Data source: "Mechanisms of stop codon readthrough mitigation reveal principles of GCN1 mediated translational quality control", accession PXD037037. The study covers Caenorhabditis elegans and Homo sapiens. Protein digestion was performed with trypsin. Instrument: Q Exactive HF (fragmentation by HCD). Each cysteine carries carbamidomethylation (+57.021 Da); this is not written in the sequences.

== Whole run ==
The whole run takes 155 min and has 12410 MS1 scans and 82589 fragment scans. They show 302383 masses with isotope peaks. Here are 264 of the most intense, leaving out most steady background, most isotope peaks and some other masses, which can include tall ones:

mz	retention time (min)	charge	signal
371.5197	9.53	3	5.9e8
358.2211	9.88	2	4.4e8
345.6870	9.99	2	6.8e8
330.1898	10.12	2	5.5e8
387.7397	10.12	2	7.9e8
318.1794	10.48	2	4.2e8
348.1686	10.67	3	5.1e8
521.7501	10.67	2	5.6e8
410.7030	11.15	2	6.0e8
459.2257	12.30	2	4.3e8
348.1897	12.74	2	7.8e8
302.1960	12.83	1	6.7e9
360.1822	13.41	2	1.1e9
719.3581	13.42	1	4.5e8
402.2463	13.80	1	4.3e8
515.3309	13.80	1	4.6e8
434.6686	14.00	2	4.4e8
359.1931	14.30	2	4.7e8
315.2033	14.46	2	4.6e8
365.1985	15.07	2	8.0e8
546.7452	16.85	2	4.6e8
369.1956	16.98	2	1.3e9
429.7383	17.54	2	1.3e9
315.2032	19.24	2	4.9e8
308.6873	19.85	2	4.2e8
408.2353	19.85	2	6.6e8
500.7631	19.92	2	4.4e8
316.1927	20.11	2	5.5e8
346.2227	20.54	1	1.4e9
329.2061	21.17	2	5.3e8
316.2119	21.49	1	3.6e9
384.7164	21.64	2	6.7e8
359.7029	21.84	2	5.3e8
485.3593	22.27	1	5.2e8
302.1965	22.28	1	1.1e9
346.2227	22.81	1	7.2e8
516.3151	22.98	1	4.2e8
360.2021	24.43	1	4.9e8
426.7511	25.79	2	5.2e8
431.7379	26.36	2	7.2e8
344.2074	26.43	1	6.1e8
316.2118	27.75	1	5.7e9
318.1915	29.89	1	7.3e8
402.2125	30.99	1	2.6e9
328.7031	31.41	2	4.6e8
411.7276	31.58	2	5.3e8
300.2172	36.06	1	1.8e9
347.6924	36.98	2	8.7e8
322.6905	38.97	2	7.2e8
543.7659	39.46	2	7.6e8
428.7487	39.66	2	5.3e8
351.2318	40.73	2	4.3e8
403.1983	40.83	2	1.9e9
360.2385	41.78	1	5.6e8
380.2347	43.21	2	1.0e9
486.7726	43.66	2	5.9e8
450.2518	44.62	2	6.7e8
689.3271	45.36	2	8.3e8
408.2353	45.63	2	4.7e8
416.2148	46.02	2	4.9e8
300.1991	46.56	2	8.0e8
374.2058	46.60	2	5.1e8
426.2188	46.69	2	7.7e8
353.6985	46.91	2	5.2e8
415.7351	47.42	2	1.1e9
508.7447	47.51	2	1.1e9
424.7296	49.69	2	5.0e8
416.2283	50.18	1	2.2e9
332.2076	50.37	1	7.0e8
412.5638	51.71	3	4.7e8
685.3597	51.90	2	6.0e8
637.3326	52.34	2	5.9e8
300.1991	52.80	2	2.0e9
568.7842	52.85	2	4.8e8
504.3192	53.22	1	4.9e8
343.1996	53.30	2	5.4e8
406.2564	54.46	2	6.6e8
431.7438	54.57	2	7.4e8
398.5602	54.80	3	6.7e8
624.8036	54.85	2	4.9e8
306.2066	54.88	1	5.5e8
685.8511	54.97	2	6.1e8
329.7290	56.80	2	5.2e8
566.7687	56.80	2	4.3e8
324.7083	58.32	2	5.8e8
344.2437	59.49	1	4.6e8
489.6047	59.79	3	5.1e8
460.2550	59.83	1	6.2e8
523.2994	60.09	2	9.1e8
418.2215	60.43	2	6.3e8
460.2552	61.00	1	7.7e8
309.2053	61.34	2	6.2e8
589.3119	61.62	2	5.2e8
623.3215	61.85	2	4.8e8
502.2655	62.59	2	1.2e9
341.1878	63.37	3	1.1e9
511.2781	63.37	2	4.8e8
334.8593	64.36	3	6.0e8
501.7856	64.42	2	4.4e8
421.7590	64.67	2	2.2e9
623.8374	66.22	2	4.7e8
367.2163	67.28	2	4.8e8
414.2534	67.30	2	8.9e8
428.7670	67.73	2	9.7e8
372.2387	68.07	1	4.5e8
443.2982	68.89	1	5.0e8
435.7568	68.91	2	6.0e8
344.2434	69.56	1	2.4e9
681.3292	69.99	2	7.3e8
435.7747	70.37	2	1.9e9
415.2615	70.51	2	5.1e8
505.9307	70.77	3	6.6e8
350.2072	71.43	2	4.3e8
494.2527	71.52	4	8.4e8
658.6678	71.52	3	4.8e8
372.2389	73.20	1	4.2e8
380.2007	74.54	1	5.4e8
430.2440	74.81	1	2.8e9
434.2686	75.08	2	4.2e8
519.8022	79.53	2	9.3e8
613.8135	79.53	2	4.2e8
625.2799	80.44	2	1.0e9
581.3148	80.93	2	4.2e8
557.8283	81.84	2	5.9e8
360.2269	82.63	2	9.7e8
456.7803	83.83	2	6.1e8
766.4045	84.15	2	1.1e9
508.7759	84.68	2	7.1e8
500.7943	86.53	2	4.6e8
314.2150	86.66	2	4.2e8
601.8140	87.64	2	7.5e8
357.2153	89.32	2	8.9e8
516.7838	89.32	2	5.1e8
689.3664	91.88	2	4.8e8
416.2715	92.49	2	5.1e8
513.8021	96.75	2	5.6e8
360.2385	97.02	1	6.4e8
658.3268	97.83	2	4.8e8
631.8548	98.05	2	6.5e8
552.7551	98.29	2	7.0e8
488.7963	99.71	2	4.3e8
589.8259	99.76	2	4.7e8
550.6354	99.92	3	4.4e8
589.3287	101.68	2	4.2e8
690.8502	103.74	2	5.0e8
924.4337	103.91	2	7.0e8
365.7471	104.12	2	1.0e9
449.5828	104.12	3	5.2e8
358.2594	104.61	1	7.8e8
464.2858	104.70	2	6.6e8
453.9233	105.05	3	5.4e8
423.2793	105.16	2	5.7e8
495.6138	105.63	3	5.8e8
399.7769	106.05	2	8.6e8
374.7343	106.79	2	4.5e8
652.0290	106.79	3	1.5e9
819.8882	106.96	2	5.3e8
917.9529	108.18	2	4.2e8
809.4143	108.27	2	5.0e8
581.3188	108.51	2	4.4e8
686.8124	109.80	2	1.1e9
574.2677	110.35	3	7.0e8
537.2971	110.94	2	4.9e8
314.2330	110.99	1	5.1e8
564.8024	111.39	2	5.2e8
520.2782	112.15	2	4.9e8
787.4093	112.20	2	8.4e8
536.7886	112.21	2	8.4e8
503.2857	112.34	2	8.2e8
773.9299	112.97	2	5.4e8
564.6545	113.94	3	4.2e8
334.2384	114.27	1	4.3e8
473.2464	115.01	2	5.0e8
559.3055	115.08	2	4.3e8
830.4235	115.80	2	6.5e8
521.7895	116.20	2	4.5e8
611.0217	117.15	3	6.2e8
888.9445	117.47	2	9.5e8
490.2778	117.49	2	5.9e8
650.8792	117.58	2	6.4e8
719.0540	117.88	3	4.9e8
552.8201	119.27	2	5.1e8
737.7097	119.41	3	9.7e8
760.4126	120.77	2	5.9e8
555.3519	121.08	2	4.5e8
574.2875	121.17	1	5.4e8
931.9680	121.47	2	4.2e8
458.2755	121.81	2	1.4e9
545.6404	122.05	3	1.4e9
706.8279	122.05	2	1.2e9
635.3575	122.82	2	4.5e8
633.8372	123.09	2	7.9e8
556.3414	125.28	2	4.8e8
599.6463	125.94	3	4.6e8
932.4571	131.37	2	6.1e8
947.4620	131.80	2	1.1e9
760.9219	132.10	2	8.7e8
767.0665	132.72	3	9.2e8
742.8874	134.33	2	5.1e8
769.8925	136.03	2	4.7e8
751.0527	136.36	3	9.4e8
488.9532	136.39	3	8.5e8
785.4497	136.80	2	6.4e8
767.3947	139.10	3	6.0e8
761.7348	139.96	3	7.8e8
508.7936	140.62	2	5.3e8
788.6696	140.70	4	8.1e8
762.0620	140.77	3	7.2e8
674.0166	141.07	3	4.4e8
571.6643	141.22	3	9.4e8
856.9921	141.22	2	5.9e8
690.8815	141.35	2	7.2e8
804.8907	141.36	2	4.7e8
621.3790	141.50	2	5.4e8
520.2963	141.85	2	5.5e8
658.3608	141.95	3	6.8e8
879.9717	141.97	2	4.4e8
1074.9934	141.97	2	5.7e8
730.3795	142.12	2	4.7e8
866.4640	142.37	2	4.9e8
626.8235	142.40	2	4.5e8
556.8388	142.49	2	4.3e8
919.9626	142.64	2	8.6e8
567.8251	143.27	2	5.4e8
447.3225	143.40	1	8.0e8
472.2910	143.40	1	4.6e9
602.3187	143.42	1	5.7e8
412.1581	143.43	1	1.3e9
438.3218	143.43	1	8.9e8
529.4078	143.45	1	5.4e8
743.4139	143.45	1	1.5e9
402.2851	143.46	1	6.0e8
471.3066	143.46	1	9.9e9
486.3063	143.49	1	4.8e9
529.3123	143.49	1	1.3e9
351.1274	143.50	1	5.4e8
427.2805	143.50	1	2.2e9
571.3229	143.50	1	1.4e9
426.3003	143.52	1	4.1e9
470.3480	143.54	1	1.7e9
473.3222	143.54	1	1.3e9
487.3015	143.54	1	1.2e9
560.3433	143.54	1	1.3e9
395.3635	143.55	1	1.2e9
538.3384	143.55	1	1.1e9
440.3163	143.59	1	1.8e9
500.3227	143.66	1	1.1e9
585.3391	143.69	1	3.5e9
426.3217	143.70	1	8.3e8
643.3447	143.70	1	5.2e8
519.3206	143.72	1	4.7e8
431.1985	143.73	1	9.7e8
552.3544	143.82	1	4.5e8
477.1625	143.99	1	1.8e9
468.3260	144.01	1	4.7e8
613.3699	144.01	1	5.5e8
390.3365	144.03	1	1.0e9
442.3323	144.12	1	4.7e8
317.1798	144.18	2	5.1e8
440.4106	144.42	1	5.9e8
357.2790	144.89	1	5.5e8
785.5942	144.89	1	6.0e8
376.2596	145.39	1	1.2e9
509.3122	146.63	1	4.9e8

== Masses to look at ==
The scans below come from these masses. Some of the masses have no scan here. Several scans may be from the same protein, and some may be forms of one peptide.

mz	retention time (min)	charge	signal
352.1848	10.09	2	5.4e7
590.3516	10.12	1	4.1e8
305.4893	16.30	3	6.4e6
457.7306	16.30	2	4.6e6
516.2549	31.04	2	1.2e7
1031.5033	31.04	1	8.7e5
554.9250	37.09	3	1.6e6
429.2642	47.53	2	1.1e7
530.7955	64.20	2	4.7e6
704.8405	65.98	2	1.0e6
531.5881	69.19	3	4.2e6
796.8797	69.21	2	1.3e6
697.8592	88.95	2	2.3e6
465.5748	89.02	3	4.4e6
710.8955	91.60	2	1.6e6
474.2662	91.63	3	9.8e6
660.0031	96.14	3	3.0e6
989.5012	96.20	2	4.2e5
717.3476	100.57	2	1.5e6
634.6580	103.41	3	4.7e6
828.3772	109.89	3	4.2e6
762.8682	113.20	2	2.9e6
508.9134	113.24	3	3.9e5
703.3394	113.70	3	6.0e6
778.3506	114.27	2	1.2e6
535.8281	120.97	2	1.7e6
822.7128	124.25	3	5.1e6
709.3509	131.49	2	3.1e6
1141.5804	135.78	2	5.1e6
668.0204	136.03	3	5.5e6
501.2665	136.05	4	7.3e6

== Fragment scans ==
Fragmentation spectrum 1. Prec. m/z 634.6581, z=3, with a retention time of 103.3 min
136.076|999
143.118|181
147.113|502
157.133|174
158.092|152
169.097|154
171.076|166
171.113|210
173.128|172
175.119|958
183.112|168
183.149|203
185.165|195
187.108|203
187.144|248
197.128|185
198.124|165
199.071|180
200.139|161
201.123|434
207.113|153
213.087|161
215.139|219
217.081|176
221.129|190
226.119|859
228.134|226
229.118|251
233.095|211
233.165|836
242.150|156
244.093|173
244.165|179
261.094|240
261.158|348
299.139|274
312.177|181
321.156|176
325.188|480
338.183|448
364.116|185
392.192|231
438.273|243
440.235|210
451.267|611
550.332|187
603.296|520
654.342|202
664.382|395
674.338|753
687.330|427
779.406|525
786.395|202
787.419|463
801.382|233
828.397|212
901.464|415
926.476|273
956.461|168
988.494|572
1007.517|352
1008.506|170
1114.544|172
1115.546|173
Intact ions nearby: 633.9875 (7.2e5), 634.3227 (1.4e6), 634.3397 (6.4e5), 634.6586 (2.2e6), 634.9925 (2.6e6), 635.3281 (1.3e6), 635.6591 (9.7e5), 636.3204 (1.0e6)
Annotated peaks:
  136.076 immonium Y
  158.092 y1-NH3
  175.119 y1
  198.124 a2
  226.119 b2
  312.177 y2
  325.188 b3
  364.116 SEM(ox) internal
  438.273 b4
  440.235 y3
  603.296 y4
  654.342 b6
  674.338 y5
  787.419 y6
  801.382 b7
  901.464 y7
  988.494 y8
  1115.546 b10
Best candidate: PQVLSEM(ox)ISNLAYQHR
Match probability: 0.99
From: Proteasome subunit beta type-3 (pbs-3, Q23237)

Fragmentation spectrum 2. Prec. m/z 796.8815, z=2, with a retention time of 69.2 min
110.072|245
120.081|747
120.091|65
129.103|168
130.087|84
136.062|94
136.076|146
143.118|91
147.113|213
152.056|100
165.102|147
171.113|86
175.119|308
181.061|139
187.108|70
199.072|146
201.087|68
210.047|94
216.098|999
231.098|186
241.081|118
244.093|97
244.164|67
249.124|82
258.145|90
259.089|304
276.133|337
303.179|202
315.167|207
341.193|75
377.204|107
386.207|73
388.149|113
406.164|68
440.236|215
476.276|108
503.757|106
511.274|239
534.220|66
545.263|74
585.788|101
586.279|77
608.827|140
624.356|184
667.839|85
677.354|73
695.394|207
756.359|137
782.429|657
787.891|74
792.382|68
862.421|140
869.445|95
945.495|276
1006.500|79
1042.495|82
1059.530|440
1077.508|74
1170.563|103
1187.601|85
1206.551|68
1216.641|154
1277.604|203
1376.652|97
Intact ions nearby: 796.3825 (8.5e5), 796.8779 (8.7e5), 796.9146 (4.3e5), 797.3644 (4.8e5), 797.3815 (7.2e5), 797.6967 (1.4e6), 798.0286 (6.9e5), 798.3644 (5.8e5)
Annotated peaks:
  110.072 immonium H
  120.081 immonium F
  136.076 immonium Y
  175.119 y1
  231.098 a2
  241.081 b2-H2O
  259.089 b2
  276.133 FQ internal
  303.179 y2
  388.149 b3-H2O
  406.164 b3
  440.236 y3
  511.274 y4
  534.220 b4
  585.788 y10-NH3 2+
  624.356 y5
  667.839 y11 2+
  695.394 y6
  782.429 y7
  945.495 y8
  1042.495 y9-NH3
  1059.530 y9
  1170.563 y10-NH3
  1187.601 y10
Best candidate: EEFQNYSALAHQR
Match probability: 0.99
From: Transcription initiation factor TFIID subunit 5 (CELE_K09E9.3, A0A5E4LZ74)

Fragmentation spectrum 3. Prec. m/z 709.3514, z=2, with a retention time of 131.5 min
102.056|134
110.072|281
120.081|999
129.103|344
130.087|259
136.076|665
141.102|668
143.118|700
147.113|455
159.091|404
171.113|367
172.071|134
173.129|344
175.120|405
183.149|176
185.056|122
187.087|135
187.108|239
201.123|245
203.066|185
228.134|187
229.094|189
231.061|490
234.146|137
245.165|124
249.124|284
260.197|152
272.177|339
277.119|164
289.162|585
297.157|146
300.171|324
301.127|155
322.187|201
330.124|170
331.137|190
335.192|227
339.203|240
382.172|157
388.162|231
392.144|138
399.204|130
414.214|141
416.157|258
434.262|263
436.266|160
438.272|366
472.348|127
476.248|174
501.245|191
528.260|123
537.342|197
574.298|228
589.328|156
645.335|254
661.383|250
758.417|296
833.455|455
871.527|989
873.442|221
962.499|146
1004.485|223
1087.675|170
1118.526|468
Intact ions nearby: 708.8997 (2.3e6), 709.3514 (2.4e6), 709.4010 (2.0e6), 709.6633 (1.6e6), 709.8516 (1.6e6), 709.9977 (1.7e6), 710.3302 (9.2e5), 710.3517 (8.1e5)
Annotated peaks:
  159.091 immonium W
  175.120 y1
  272.177 a2
  289.162 y2
  300.171 b2
  414.214 b3
  574.298 y5
  645.335 y6
  758.417 y7
  873.442 y8
  1004.485 y9
  1118.526 y10
Best candidate: IWNMDLAGIDNR
Match probability: 0.99
From: Transcription initiation factor TFIID subunit 5 (CELE_K09E9.3, A0A5E4LZ74)
Probably mixed in: FEDVDINNAM(ox)EPFLTAER (3+), giving b2 277.119, b3 392.144, y4 476.248, y5 589.328, y7 833.455, y8 962.499

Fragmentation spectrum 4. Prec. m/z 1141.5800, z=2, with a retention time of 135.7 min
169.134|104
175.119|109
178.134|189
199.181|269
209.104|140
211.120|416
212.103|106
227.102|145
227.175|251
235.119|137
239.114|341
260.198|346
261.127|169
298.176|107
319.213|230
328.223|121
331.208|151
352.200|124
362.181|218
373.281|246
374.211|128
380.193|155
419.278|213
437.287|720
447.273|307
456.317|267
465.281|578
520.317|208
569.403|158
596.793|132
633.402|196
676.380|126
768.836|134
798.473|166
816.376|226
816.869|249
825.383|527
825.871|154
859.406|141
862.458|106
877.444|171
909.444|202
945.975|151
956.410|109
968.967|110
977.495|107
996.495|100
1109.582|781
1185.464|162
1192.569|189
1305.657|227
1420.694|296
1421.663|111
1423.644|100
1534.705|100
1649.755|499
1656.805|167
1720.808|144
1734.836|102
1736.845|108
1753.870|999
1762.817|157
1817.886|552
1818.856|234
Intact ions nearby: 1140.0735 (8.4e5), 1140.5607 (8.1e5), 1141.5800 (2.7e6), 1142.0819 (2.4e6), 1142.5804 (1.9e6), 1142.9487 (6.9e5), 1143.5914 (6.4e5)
Annotated peaks:
  199.181 a2
  211.120 TH-CO internal
  212.103 PN internal
  227.175 b2
  235.119 HP internal
  239.114 TH internal
  260.198 y2
  261.127 IM(ox) internal
  328.223 b3
  352.200 ITH internal
  373.281 y3
  374.211 IM(ox)L internal
  437.287 a4
  447.273 b4-H2O
  456.317 y4-CH4SO
  465.281 b4
  520.317 y4
  569.403 y5-CH4SO
  596.793 b11 2+
  633.402 y5
  676.380 b6
  798.473 y7-CH4SO
  816.376 b15-H2O 2+
  816.869 b15-NH3 2+
  825.383 b15 2+
  862.458 y7
  877.444 y16-CH4SO 2+
  909.444 y16 2+
  968.967 y17-H2O 2+
  977.495 y8
  1109.582 precursor-CH4SO 2+
  1192.569 b11
  1305.657 b12
  1420.694 b13
  1534.705 b14
  1649.755 b15
  1720.808 y15
  1734.836 a16
  1753.870 y16-CH4SO
  1762.817 b16
  1817.886 y16
Best candidate: IITHPNFNGN(-nh3)TLDNDIM(ox)LIK
Match probability: 0.60
Could also be: IITHPNFN(-nh3)GNTLDNDIM(ox)LIK (confidence 0.10); something else (confidence 0.30)
The site of the modification is ambiguous.
From: Trypsin (P00761, Sus scrofa), a common contaminant, if the peptide is right

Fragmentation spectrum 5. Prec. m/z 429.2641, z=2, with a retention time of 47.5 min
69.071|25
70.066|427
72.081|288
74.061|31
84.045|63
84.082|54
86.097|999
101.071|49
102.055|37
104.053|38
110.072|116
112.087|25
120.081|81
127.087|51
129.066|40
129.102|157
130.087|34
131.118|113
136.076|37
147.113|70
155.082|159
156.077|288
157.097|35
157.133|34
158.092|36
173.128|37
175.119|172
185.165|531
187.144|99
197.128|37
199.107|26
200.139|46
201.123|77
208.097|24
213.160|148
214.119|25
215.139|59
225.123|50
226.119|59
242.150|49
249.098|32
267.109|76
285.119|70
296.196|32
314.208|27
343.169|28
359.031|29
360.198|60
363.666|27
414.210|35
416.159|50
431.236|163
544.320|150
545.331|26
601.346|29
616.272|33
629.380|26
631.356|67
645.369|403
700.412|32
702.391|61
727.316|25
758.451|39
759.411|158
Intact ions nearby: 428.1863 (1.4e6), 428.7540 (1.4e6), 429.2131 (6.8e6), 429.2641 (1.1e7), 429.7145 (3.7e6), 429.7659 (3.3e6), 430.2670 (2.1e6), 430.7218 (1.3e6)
Annotated peaks:
  72.081 immonium V
  74.061 immonium T
  84.045 immonium Q-NH3
  86.097 immonium L/I
  101.071 immonium Q
  112.087 immonium R-NH3
  129.066 AG internal
  158.092 y1-NH3
  175.119 y1
  185.165 a2
  187.144 IT-CO internal
  197.128 IT-H2O internal
  213.160 b2
  215.139 IT internal
  242.150 LAG internal
  296.196 b3-H2O
  314.208 b3
  343.169 y3-NH3
  360.198 y3
  414.210 y4-NH3
  431.236 y4
  544.320 y5
  645.369 y6
  758.451 y7
Best candidate: VITLAGQR
Match probability: 0.99
From: Phosphatidylinositol-4,5-bisphosphate 4-phosphatase (pipp-4p, A0ACB0DPY6)

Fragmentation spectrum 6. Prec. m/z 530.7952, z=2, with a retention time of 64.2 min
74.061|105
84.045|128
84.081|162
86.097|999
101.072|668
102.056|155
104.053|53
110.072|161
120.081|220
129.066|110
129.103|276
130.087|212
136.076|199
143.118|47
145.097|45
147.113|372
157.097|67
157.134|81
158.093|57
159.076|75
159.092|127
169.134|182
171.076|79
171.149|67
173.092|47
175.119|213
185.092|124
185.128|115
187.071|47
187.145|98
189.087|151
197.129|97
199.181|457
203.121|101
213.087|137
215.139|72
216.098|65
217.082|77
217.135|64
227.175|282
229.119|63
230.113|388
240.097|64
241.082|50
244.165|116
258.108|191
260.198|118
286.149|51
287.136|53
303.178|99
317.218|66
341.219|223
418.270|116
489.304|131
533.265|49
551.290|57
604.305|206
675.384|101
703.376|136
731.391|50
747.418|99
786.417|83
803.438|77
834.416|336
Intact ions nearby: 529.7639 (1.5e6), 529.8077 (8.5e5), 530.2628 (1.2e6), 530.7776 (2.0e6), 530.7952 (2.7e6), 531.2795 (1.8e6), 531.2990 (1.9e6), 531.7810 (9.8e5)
Annotated peaks:
  74.061 immonium T
  84.045 immonium E-H2O
  86.097 immonium L/I
  101.072 immonium Q
  102.056 immonium E
  104.053 immonium M
  158.093 y1-NH3
  175.119 y1
  199.181 a2
  227.175 b2
  286.149 y2-NH3
  303.178 y2
  533.265 y4
  604.305 y5
  703.376 y6
  834.416 y7
Best candidate: IIMVATEQR
Match probability: 0.99
From: Transcription initiation factor TFIID subunit 5 (CELE_K09E9.3, A0A5E4LZ74)

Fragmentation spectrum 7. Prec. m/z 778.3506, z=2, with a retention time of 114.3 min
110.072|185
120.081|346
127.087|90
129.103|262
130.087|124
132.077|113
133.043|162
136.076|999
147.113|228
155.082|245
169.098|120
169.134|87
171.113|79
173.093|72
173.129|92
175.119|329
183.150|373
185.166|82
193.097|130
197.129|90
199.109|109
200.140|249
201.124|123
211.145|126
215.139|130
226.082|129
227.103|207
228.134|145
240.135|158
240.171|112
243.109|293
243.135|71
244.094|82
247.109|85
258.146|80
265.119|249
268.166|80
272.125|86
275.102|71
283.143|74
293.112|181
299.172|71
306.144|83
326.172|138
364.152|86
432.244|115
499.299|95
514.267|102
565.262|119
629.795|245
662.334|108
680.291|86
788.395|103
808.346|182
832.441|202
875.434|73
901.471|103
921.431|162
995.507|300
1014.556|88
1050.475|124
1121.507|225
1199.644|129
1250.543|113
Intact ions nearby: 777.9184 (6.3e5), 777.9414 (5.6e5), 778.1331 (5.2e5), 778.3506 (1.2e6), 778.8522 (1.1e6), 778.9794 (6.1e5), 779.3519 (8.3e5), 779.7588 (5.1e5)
Annotated peaks:
  136.076 immonium Y
  175.119 y1
  306.144 b3
  364.152 AYE internal
  565.262 y4
  680.291 y5
  808.346 y6
  921.431 y7
  1050.475 y8
  1121.507 y9
  1250.543 y10
Best candidate: AAYEAEIQDMMQR
Match probability: 0.99
From: Structural maintenance of chromosomes protein 1 (him-1, O01789)
Probably mixed in: EYGPIYGITEGVEK (2+), giving y1 147.113, b2 293.112, y4 432.244, y6 662.334, y8 832.441, y9 995.507

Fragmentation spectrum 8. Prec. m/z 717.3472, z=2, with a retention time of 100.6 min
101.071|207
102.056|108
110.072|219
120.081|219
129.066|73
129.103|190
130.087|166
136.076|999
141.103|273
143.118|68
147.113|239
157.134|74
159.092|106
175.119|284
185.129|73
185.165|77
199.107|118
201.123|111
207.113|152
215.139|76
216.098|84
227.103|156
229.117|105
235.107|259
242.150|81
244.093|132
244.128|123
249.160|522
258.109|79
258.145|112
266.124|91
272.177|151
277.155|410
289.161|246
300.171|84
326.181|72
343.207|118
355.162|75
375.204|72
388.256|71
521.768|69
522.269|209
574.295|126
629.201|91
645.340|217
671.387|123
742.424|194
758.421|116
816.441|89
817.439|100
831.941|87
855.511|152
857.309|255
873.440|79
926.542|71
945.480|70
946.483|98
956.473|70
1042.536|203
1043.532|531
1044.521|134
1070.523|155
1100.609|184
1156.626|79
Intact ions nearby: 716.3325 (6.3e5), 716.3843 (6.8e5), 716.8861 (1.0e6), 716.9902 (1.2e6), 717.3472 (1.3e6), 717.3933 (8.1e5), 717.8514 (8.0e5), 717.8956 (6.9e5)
Compared with scan 3, the neutral mass is about 15.99 Da heavier. The peaks in common include that scan's b2, y1, y2, y5, y6, y7 and y8.
Annotated peaks:
  159.092 immonium W
  175.119 y1
  272.177 a2
  289.161 y2
  300.171 b2
  574.295 y5
  645.340 y6
  758.421 y7
  873.440 y8
  1070.523 y10-CH4SO
Best candidate: IWNM(ox)DLAGIDNR
Match probability: 0.90
From: Transcription initiation factor TFIID subunit 5 (CELE_K09E9.3, A0A5E4LZ74)

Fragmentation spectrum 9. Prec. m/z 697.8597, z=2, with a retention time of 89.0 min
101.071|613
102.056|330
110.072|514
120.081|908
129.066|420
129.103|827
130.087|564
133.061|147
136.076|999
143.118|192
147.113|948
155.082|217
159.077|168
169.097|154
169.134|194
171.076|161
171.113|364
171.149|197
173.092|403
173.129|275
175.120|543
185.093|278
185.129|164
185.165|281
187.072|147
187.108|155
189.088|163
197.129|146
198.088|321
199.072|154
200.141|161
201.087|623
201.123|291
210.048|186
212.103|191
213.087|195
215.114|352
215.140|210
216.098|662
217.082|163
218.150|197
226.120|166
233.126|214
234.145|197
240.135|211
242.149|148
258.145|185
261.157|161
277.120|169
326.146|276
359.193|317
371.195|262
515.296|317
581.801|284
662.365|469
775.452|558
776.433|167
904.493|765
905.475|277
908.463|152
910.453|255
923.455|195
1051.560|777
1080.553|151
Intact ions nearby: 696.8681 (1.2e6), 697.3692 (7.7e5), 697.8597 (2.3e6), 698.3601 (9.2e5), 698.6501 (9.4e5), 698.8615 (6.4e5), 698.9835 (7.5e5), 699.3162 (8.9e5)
Annotated peaks:
  101.071 a2
  102.056 immonium E
  120.081 immonium F
  129.066 b2
  129.103 y1-H2O
  130.087 y1-NH3
  147.113 y1
  198.088 b3-H2O
  216.098 b3
  326.146 b4-H2O
  359.193 y3
  515.296 y4
  581.801 y9-NH3 2+
  662.365 y5
  775.452 y6
  904.493 y7
  1051.560 y8
Best candidate: AGSQFELFRPDK
Match probability: 0.99
From: Proteasome subunit beta (pbs-1, Q966I8)

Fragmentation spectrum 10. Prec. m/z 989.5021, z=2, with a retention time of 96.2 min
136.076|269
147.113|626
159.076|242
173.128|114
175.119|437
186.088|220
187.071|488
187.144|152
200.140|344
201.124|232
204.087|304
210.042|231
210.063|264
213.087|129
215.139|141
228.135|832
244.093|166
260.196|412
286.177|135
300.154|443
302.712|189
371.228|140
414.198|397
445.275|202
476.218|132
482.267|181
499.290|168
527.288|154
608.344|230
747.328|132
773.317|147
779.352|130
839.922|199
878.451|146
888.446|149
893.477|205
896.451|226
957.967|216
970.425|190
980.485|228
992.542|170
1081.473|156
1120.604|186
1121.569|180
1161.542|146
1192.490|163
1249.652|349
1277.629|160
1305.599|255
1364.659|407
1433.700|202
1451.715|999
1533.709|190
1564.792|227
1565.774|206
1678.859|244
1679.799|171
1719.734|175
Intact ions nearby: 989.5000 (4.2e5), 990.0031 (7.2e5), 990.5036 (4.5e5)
Annotated peaks:
  136.076 immonium Y
  147.113 y1
  159.076 a2
  173.128 LS-CO internal
  186.088 GQ internal
  187.071 b2
  200.140 LN-CO internal
  201.124 LS internal
  228.135 LN internal
  260.196 y2
  300.154 b3
  371.228 y3-NH3
  414.198 b4
  445.275 y4
  499.290 a5
  527.288 b5
  608.344 y5
  839.922 y14 2+
  893.477 y7
  896.451 y15 2+
  980.485 precursor-H2O 2+
  992.542 y8
  1120.604 y9
  1249.652 y10
  1364.659 y11
  1433.700 y12-H2O
  1451.715 y12
  1533.709 b13
  1564.792 y13
  1678.859 y14
Best candidate: GELNLSDEQVREYGQLK
Match probability: 0.99
From: Structural maintenance of chromosomes protein 1 (him-1, O01789)

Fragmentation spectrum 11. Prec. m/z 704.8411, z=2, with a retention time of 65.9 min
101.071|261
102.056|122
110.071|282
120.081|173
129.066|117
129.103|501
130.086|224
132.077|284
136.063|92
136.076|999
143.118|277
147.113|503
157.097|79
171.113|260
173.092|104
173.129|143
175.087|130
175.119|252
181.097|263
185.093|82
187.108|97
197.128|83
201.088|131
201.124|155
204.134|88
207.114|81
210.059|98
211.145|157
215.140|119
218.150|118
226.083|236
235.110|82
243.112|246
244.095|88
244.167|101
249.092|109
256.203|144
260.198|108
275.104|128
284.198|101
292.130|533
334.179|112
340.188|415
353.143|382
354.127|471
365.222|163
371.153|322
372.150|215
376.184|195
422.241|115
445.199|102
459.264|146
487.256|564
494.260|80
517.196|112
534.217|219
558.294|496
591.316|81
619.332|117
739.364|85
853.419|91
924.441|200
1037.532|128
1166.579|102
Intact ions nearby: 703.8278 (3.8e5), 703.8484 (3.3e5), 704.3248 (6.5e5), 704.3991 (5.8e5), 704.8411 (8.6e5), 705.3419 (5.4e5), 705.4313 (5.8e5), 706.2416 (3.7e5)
Annotated peaks:
  101.071 immonium Q
  102.056 immonium E
  129.103 y1-H2O
  130.086 y1-NH3
  136.076 immonium Y
  147.113 y1
  226.083 b2-NH3
  243.112 b2
  372.150 b3
  376.184 y3
  739.364 y6
  853.419 y7
  924.441 y8
  1037.532 y9
  1166.579 y10
Best candidate: NQELANSYLNDK
Match probability: 0.99
From: DnaJ homolog subfamily C member 21 (dnj-17, O62360)

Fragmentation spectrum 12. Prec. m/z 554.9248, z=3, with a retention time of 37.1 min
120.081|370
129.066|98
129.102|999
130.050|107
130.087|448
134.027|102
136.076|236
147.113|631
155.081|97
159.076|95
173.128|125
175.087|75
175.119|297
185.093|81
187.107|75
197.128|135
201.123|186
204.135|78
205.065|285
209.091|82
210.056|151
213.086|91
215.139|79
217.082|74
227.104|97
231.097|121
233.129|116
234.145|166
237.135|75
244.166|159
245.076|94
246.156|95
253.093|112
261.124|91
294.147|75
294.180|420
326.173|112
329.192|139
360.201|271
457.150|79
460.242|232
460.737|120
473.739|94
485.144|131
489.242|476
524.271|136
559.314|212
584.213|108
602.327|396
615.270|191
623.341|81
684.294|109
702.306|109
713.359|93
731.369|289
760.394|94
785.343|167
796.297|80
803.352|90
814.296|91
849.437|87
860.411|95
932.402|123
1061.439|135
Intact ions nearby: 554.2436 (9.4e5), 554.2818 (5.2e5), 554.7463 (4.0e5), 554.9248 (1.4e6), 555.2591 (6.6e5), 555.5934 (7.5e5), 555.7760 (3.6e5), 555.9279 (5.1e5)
Annotated peaks:
  175.119 y1
  246.156 y2
  360.201 y3
  489.242 y4
  602.327 y5
  615.270 b5
  684.294 b6-H2O
  702.306 b6
  713.359 y6-H2O
  731.369 y6
  785.343 b7-H2O
  803.352 b7
  860.411 y7
  932.402 b8
  1061.439 b9
Best candidate: EREAESTEELENAR
Match probability: 0.99
From: Structural maintenance of chromosomes protein 1 (him-1, O01789)

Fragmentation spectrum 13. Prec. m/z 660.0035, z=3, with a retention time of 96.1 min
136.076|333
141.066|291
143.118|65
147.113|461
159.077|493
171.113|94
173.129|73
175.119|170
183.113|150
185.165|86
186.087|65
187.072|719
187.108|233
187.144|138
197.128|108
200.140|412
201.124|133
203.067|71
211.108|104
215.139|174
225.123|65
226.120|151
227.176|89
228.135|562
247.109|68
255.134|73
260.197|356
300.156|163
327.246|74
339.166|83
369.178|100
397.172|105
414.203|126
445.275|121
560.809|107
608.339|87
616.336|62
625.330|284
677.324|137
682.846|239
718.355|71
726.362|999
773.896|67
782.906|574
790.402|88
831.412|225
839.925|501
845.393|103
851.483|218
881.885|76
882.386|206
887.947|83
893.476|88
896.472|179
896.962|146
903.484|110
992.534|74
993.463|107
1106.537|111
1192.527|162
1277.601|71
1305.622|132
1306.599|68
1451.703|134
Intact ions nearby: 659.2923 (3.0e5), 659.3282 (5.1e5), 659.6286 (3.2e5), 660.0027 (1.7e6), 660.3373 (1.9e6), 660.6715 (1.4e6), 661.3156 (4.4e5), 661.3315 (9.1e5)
The same neutral mass as scan 10, at another charge and at about the same time. The peaks in common include that scan's y1, y2, y4, y5, y7, y12, y14 2+ and y15 2+.
Annotated peaks:
  136.076 immonium Y
  147.113 y1
  159.077 a2
  173.129 LS-CO internal
  183.113 LS-H2O internal
  186.087 GQ internal
  187.072 b2
  200.140 LN-CO internal
  201.124 LS internal
  203.067 SD internal
  228.135 LN internal
  260.197 y2
  300.156 b3
  397.172 b4-NH3
  414.203 b4
  445.275 y4
  560.809 y9 2+
  608.339 y5
  616.336 y10-H2O 2+
  625.330 y10 2+
  677.324 b12-NH3 2+
  682.846 y11 2+
  726.362 y12 2+
  773.896 y13-H2O 2+
  782.906 y13 2+
  831.412 y14-NH3 2+
  839.925 y14 2+
  887.947 y15-NH3 2+
  893.476 y7
  896.472 y15 2+
  1451.703 y12
Best candidate: GELNLSDEQVREYGQLK
Match probability: 0.99
From: Structural maintenance of chromosomes protein 1 (him-1, O01789)

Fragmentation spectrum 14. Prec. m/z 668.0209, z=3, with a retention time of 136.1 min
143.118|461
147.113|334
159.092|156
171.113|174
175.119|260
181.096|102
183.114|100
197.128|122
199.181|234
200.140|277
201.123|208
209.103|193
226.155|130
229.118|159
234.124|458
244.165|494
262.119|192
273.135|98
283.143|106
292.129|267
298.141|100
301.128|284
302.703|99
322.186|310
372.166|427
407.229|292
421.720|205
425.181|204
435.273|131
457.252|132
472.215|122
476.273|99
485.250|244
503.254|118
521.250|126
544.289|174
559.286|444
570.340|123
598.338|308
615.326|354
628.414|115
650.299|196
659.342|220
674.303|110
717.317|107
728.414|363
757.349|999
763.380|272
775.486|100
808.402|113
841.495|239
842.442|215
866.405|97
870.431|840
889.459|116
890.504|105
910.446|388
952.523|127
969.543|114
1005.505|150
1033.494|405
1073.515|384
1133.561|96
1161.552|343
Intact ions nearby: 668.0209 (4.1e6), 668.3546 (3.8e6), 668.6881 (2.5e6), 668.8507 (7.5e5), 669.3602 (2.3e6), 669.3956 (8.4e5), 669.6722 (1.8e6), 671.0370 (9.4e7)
Annotated peaks:
  143.118 a2
  147.113 y1
  171.113 b2
  226.155 y2-H2O
  244.165 y2
  322.186 LAH internal
  372.166 AHY internal
  407.229 y3
  435.273 LLAH internal
  472.215 ERGE internal
  485.250 LAHY internal
  544.289 y4
  615.326 y5
  728.414 y6
  757.349 b7
  841.495 y7
  842.442 a8
  870.431 b8
  952.523 y8-NH3
  969.543 y8
  1005.505 a9
  1033.494 b9
  1133.561 a10
  1161.552 b10
Best candidate: GLDERGEIYQLLAHYPK
Match probability: 0.99
From: Transcription initiation factor TFIID subunit 5 (CELE_K09E9.3, A0A5E4LZ74)

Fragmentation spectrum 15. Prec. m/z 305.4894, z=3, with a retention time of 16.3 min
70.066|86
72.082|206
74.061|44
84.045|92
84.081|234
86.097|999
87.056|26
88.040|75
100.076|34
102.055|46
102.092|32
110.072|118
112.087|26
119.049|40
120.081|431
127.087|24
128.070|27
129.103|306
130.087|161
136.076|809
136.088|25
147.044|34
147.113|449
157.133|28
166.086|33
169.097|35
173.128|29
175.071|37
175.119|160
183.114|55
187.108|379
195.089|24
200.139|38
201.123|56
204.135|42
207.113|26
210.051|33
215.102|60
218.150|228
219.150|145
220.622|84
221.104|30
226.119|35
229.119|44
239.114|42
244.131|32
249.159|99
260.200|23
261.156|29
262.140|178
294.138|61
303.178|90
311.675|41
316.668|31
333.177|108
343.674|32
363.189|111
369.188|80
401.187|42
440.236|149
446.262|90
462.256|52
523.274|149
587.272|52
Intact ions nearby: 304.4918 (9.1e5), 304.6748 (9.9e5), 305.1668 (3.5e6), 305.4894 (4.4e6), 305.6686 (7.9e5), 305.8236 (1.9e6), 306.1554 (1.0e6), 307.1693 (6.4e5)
Annotated peaks:
  72.082 immonium V
  84.045 immonium Q-NH3
  86.097 immonium L/I
  88.040 immonium D
  110.072 immonium H
  112.087 immonium R-NH3
  175.119 y1
  201.123 a2
  220.622 y3 2+
  229.119 b2
  262.140 y4-CH4SO 2+
  294.138 y4 2+
  303.178 y2
  311.675 y5-CH4SO 2+
  343.674 y5 2+
  369.188 y6-CH4SO 2+
  401.187 y6 2+
  440.236 y3
  523.274 y4-CH4SO
  587.272 y4
Best candidate: LDVM(ox)HQR
Match probability: 0.99
From: Transcription initiation factor TFIID subunit 5 (CELE_K09E9.3, A0A5E4LZ74)

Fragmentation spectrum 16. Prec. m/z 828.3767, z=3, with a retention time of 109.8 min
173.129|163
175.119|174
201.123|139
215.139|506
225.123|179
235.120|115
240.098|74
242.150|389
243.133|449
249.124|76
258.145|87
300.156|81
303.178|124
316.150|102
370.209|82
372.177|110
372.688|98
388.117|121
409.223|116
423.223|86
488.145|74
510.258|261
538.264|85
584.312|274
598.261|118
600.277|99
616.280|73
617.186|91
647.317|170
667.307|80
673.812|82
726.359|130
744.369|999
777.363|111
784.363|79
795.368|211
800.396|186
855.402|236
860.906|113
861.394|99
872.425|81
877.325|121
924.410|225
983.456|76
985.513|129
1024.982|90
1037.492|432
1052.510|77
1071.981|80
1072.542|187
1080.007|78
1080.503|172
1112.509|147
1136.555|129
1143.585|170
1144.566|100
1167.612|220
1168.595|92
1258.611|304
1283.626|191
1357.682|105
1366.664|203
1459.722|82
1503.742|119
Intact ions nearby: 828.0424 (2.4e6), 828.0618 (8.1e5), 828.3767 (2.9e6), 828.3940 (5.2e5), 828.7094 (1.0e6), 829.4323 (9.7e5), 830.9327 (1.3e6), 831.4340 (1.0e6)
Annotated peaks:
  173.129 TV-CO internal
  201.123 TV internal
  215.139 a2
  225.123 b2-H2O
  235.120 PH internal
  242.150 LQ internal
  243.133 b2
  249.124 FT internal
  258.145 y2-H2O
  316.150 TVD internal
  372.177 b3
  372.688 y6 2+
  423.223 y3
  510.258 y4
  598.261 PHSFE internal
  647.317 y5
  726.359 y6-H2O
  744.369 y6
  855.402 y7-NH3
  860.906 y15 2+
  872.425 y7
  877.325 b7
  985.513 y8
  1072.542 y9
  1143.585 y10
  1258.611 y11
  1357.682 y12
Best candidate: LEEEM(ox)NDFTVDASLQPHSFEK at M+1
Match probability: 0.99
From: Transcription initiation factor TFIID subunit 5 (CELE_K09E9.3, A0A5E4LZ74)

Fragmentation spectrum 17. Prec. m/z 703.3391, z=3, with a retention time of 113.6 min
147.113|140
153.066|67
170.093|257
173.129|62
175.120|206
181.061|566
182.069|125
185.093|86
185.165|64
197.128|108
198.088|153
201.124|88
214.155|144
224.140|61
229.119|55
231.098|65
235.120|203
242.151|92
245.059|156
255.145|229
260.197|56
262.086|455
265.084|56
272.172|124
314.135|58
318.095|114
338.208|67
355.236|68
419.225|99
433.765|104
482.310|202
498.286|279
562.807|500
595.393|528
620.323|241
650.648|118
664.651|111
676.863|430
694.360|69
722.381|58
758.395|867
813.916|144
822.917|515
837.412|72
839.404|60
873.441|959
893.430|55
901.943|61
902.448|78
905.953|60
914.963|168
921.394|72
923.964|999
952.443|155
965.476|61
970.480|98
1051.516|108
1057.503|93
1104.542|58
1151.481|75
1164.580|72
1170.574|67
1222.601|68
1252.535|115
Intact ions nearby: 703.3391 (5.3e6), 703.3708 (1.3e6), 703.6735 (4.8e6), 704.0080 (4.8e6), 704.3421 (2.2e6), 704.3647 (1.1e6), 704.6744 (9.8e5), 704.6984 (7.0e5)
Annotated peaks:
  175.120 y1
  198.088 b2-CH4SO
  201.124 LD-CO internal
  229.119 LD internal
  231.098 TE internal
  245.059 b2-NH3
  255.145 y2-NH3
  262.086 b2
  272.172 y2
  433.765 y7 2+
  482.310 y4
  498.286 y8 2+
  562.807 y9 2+
  595.393 y5
  620.323 y10 2+
  676.863 y11 2+
  758.395 y12 2+
  813.916 y13-H2O 2+
  822.917 y13 2+
  873.441 y14 2+
  914.963 y15-H2O 2+
  923.964 y15 2+
  1222.601 y10-NH3
Best candidate: NM(ox)TTEYLDEERDLPLPR
Match probability: 0.99
From: Guanine nucleotide exchange factor MSS4 (mdt-9, Q0KHC0)

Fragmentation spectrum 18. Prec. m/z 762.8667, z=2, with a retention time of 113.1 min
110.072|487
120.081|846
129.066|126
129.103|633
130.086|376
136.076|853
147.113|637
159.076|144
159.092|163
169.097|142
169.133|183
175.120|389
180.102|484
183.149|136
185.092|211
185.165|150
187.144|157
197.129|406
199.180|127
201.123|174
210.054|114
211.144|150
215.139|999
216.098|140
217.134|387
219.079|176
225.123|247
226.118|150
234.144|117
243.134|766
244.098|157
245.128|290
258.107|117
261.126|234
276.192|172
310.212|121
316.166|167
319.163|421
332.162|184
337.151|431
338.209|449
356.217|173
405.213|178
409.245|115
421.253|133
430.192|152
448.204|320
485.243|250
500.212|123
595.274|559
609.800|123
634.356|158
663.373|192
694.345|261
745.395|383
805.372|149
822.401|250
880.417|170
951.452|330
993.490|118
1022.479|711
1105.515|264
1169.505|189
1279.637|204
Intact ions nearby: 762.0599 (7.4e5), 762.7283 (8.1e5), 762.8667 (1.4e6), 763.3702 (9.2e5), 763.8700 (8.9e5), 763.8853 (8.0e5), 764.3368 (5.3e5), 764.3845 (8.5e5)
Annotated peaks:
  120.081 immonium F
  129.103 y1-H2O
  130.086 y1-NH3
  147.113 y1
  215.139 a2
  219.079 M(ox)A internal
  225.123 b2-H2O
  243.134 b2
  258.107 EQ internal
  261.126 LM(ox) internal
  319.163 y3
  332.162 LM(ox)A internal
  338.209 b3-H2O
  356.217 b3
  430.192 y4-H2O
  448.204 y4
  485.243 b4-H2O
  595.274 y5
  694.345 y6
  805.372 y7-NH3
  822.401 y7
  951.452 y8
  1022.479 y9
  1105.515 y10-CH4SO
  1169.505 y10
Best candidate: ELLM(ox)AEQVFEGDK
Match probability: 0.99
From: Structural maintenance of chromosomes protein 1 (him-1, O01789)

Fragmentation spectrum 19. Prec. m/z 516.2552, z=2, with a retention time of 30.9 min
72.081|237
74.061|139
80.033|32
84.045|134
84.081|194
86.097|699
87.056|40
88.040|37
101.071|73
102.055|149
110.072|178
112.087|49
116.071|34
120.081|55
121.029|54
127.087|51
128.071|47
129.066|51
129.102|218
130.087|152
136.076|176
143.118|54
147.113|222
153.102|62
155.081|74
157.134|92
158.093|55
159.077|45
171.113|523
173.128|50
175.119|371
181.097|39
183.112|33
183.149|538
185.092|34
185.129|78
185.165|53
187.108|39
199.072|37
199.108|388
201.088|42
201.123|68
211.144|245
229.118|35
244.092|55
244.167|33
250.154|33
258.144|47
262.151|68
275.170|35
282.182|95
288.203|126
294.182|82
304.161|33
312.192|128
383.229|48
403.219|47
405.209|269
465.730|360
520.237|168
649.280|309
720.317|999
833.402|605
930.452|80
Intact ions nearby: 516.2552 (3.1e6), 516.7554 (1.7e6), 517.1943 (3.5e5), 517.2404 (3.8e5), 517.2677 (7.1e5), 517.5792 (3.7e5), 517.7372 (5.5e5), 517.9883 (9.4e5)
Annotated peaks:
  74.061 a1
  84.045 immonium E-H2O
  86.097 immonium L/I
  88.040 immonium D
  102.055 immonium E
  112.087 immonium R-NH3
  157.134 LA-CO internal
  158.093 y1-NH3
  171.113 a2
  175.119 y1
  181.097 b2-H2O
  183.149 PL-CO internal
  185.129 LA internal
  199.108 b2
  201.088 AE internal
  211.144 PL internal
  282.182 PLA internal
  294.182 b3-H2O
  304.161 y2
  312.192 b3
  383.229 b4
  405.209 y3
  465.730 y8 2+
  520.237 y4
  649.280 y5
  720.317 y6
  833.402 y7
  930.452 y8
Best candidate: TPLAEDTER
Match probability: 0.99
From: Lysosomal amino acid transporter 1 (laat-1, Q95XZ6)

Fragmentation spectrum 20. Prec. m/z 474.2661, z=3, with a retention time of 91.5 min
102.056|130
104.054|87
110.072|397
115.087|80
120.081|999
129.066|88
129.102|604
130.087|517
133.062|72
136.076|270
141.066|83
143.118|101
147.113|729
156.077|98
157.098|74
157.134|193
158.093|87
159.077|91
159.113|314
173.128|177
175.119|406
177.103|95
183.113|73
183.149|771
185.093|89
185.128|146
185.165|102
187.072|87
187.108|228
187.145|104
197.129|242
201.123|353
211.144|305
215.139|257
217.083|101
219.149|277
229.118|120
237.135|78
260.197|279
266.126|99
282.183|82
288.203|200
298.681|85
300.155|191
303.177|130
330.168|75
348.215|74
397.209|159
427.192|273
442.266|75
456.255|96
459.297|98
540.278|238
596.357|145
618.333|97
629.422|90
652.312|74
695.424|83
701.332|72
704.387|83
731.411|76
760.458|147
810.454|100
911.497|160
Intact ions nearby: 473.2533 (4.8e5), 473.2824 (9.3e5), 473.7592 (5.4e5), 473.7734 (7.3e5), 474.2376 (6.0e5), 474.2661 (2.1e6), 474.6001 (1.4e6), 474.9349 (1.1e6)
Annotated peaks:
  110.072 immonium H
  129.102 y1-H2O
  130.087 y1-NH3
  147.113 y1
  183.149 a2
  211.144 b2
  260.197 y2
  282.183 b3
  298.681 y5 2+
  300.155 LAD internal
  330.168 DLT internal
  348.215 y6 2+
  397.209 b4
  442.266 y4-NH3
  456.255 y8 2+
  459.297 y4
  596.357 y5
  695.424 y6
  810.454 y7
  911.497 y8
Best candidate: PLADLTDVHQAIK
Match probability: 0.99
From: Transcription initiation factor TFIID subunit 5 (CELE_K09E9.3, A0A5E4LZ74)

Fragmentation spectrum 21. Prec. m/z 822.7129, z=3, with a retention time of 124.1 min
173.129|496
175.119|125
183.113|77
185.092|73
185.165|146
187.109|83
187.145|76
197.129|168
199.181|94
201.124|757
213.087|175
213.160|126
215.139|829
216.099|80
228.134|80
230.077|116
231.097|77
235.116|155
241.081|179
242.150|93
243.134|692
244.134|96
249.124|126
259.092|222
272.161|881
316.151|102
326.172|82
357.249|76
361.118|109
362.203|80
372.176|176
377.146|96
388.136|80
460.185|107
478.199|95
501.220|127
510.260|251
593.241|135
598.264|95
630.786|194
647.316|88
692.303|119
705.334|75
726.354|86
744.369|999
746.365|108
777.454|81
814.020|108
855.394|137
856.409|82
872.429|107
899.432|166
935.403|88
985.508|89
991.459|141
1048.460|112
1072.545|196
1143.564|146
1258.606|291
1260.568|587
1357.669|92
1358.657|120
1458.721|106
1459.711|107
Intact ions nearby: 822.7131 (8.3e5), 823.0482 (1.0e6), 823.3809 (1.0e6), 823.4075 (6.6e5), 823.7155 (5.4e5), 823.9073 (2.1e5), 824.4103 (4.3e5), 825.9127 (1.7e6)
Annotated peaks:
  215.139 a2
  243.134 b2
  272.161 ASL internal
  316.151 TVD internal
  361.118 MND internal
  372.176 b3
  377.146 NDF internal
  388.136 EEE internal
  501.220 b4
  510.260 y4
  598.264 PHSFE internal
  647.316 y5
  726.354 y6-H2O
  744.369 y6
  855.394 y7-NH3
  872.429 y7
  985.508 y8
  1072.545 y9
  1258.606 y11
  1357.669 y12
  1458.721 y13
Best candidate: LEEEMNDFTVDASLQPHSFEK
Match probability: 0.99
From: Transcription initiation factor TFIID subunit 5 (CELE_K09E9.3, A0A5E4LZ74)

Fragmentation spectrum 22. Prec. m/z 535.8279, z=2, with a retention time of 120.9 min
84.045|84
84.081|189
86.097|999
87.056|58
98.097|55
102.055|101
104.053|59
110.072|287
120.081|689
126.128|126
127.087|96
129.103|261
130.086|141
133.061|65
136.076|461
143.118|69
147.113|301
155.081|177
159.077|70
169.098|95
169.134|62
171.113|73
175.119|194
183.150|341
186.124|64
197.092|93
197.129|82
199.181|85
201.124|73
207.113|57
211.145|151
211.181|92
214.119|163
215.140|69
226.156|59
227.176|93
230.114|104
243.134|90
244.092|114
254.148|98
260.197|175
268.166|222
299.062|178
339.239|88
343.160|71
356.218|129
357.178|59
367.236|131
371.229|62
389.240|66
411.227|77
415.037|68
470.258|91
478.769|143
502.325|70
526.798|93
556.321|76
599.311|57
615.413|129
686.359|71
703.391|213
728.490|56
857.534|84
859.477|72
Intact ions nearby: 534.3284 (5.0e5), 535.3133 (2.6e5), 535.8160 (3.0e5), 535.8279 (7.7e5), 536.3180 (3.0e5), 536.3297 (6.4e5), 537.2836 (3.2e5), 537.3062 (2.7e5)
Annotated peaks:
  84.045 immonium E-H2O
  84.081 immonium K-NH3
  86.097 immonium L/I
  87.056 immonium N
  102.055 immonium E
  129.103 y1-H2O
  130.086 y1-NH3
  147.113 y1
  186.124 a2
  197.092 b2-NH3
  214.119 b2
  260.197 y2
  343.160 b3
  356.218 EIL internal
  357.178 NEI internal
  371.229 y3-H2O
  389.240 y3
  470.258 NEIL internal
  502.325 y4
  615.413 y5
  728.490 y6
  857.534 y7
Best candidate: VNEILLELK
Match probability: 0.99
From: Arrestin domain-containing protein 17 (arrd-17, O45782)

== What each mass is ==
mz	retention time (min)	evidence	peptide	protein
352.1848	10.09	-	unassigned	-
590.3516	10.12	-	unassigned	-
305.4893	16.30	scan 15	LDVM(ox)HQR	Transcription initiation factor TFIID subunit 5 (A0A5E4LZ74)
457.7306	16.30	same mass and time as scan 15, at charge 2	LDVM(ox)HQR	Transcription initiation factor TFIID subunit 5 (A0A5E4LZ74)
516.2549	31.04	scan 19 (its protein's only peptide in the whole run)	TPLAEDTER	laat-1 (rests on one peptide)
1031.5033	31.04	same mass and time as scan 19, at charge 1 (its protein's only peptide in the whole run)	TPLAEDTER	laat-1 (rests on one peptide)
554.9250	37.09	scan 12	EREAESTEELENAR	him-1
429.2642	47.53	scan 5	VITLAGQR	pipp-4p
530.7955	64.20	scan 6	IIMVATEQR	Transcription initiation factor TFIID subunit 5 (A0A5E4LZ74)
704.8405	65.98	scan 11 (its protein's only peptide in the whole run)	NQELANSYLNDK	dnj-17 (rests on one peptide)
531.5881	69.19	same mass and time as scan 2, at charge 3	EEFQNYSALAHQR	Transcription initiation factor TFIID subunit 5 (A0A5E4LZ74)
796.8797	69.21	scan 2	EEFQNYSALAHQR	Transcription initiation factor TFIID subunit 5 (A0A5E4LZ74)
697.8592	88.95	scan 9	AGSQFELFRPDK	pbs-1
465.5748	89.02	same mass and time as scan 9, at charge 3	AGSQFELFRPDK	pbs-1
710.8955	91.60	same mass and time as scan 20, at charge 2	PLADLTDVHQAIK	Transcription initiation factor TFIID subunit 5 (A0A5E4LZ74)
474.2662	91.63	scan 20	PLADLTDVHQAIK	Transcription initiation factor TFIID subunit 5 (A0A5E4LZ74)
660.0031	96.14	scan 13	GELNLSDEQVREYGQLK	him-1
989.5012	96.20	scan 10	GELNLSDEQVREYGQLK	him-1
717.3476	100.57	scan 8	IWNM(ox)DLAGIDNR	Transcription initiation factor TFIID subunit 5 (A0A5E4LZ74)
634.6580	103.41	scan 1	PQVLSEM(ox)ISNLAYQHR	pbs-3
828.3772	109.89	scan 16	LEEEM(ox)NDFTVDASLQPHSFEK at M+1	Transcription initiation factor TFIID subunit 5 (A0A5E4LZ74)
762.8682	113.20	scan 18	ELLM(ox)AEQVFEGDK	him-1
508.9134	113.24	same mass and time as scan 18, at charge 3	ELLM(ox)AEQVFEGDK	him-1
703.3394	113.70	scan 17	NM(ox)TTEYLDEERDLPLPR	mdt-9
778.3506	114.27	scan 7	AAYEAEIQDMMQR	him-1
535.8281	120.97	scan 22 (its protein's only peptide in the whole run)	VNEILLELK	arrd-17 (rests on one peptide)
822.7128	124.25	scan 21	LEEEMNDFTVDASLQPHSFEK	Transcription initiation factor TFIID subunit 5 (A0A5E4LZ74)
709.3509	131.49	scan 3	IWNMDLAGIDNR	Transcription initiation factor TFIID subunit 5 (A0A5E4LZ74)
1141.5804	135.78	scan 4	IITHPNFNGN(-nh3)TLDNDIM(ox)LIK (uncertain)	Trypsin (P00761) of Sus scrofa, a contaminant, if the peptide is right
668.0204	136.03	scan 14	GLDERGEIYQLLAHYPK	Transcription initiation factor TFIID subunit 5 (A0A5E4LZ74)
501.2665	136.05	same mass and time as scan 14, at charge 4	GLDERGEIYQLLAHYPK	Transcription initiation factor TFIID subunit 5 (A0A5E4LZ74)

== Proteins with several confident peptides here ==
- Scans 2, 3, 6, 8, 14, 15, 16, 20 and 21: 7 peptides of Transcription initiation factor TFIID subunit 5 (CELE_K09E9.3, A0A5E4LZ74). These scans cover residues 25-33, 78-90, 118-147, 218-245 and 272-283 of its 450 residues.
- Scans 7, 10, 12, 13 and 18: 4 peptides of Structural maintenance of chromosomes protein 1 (him-1, O01789). These scans cover residues 360-389, 402-414 and 1056-1069 of its 1262 residues.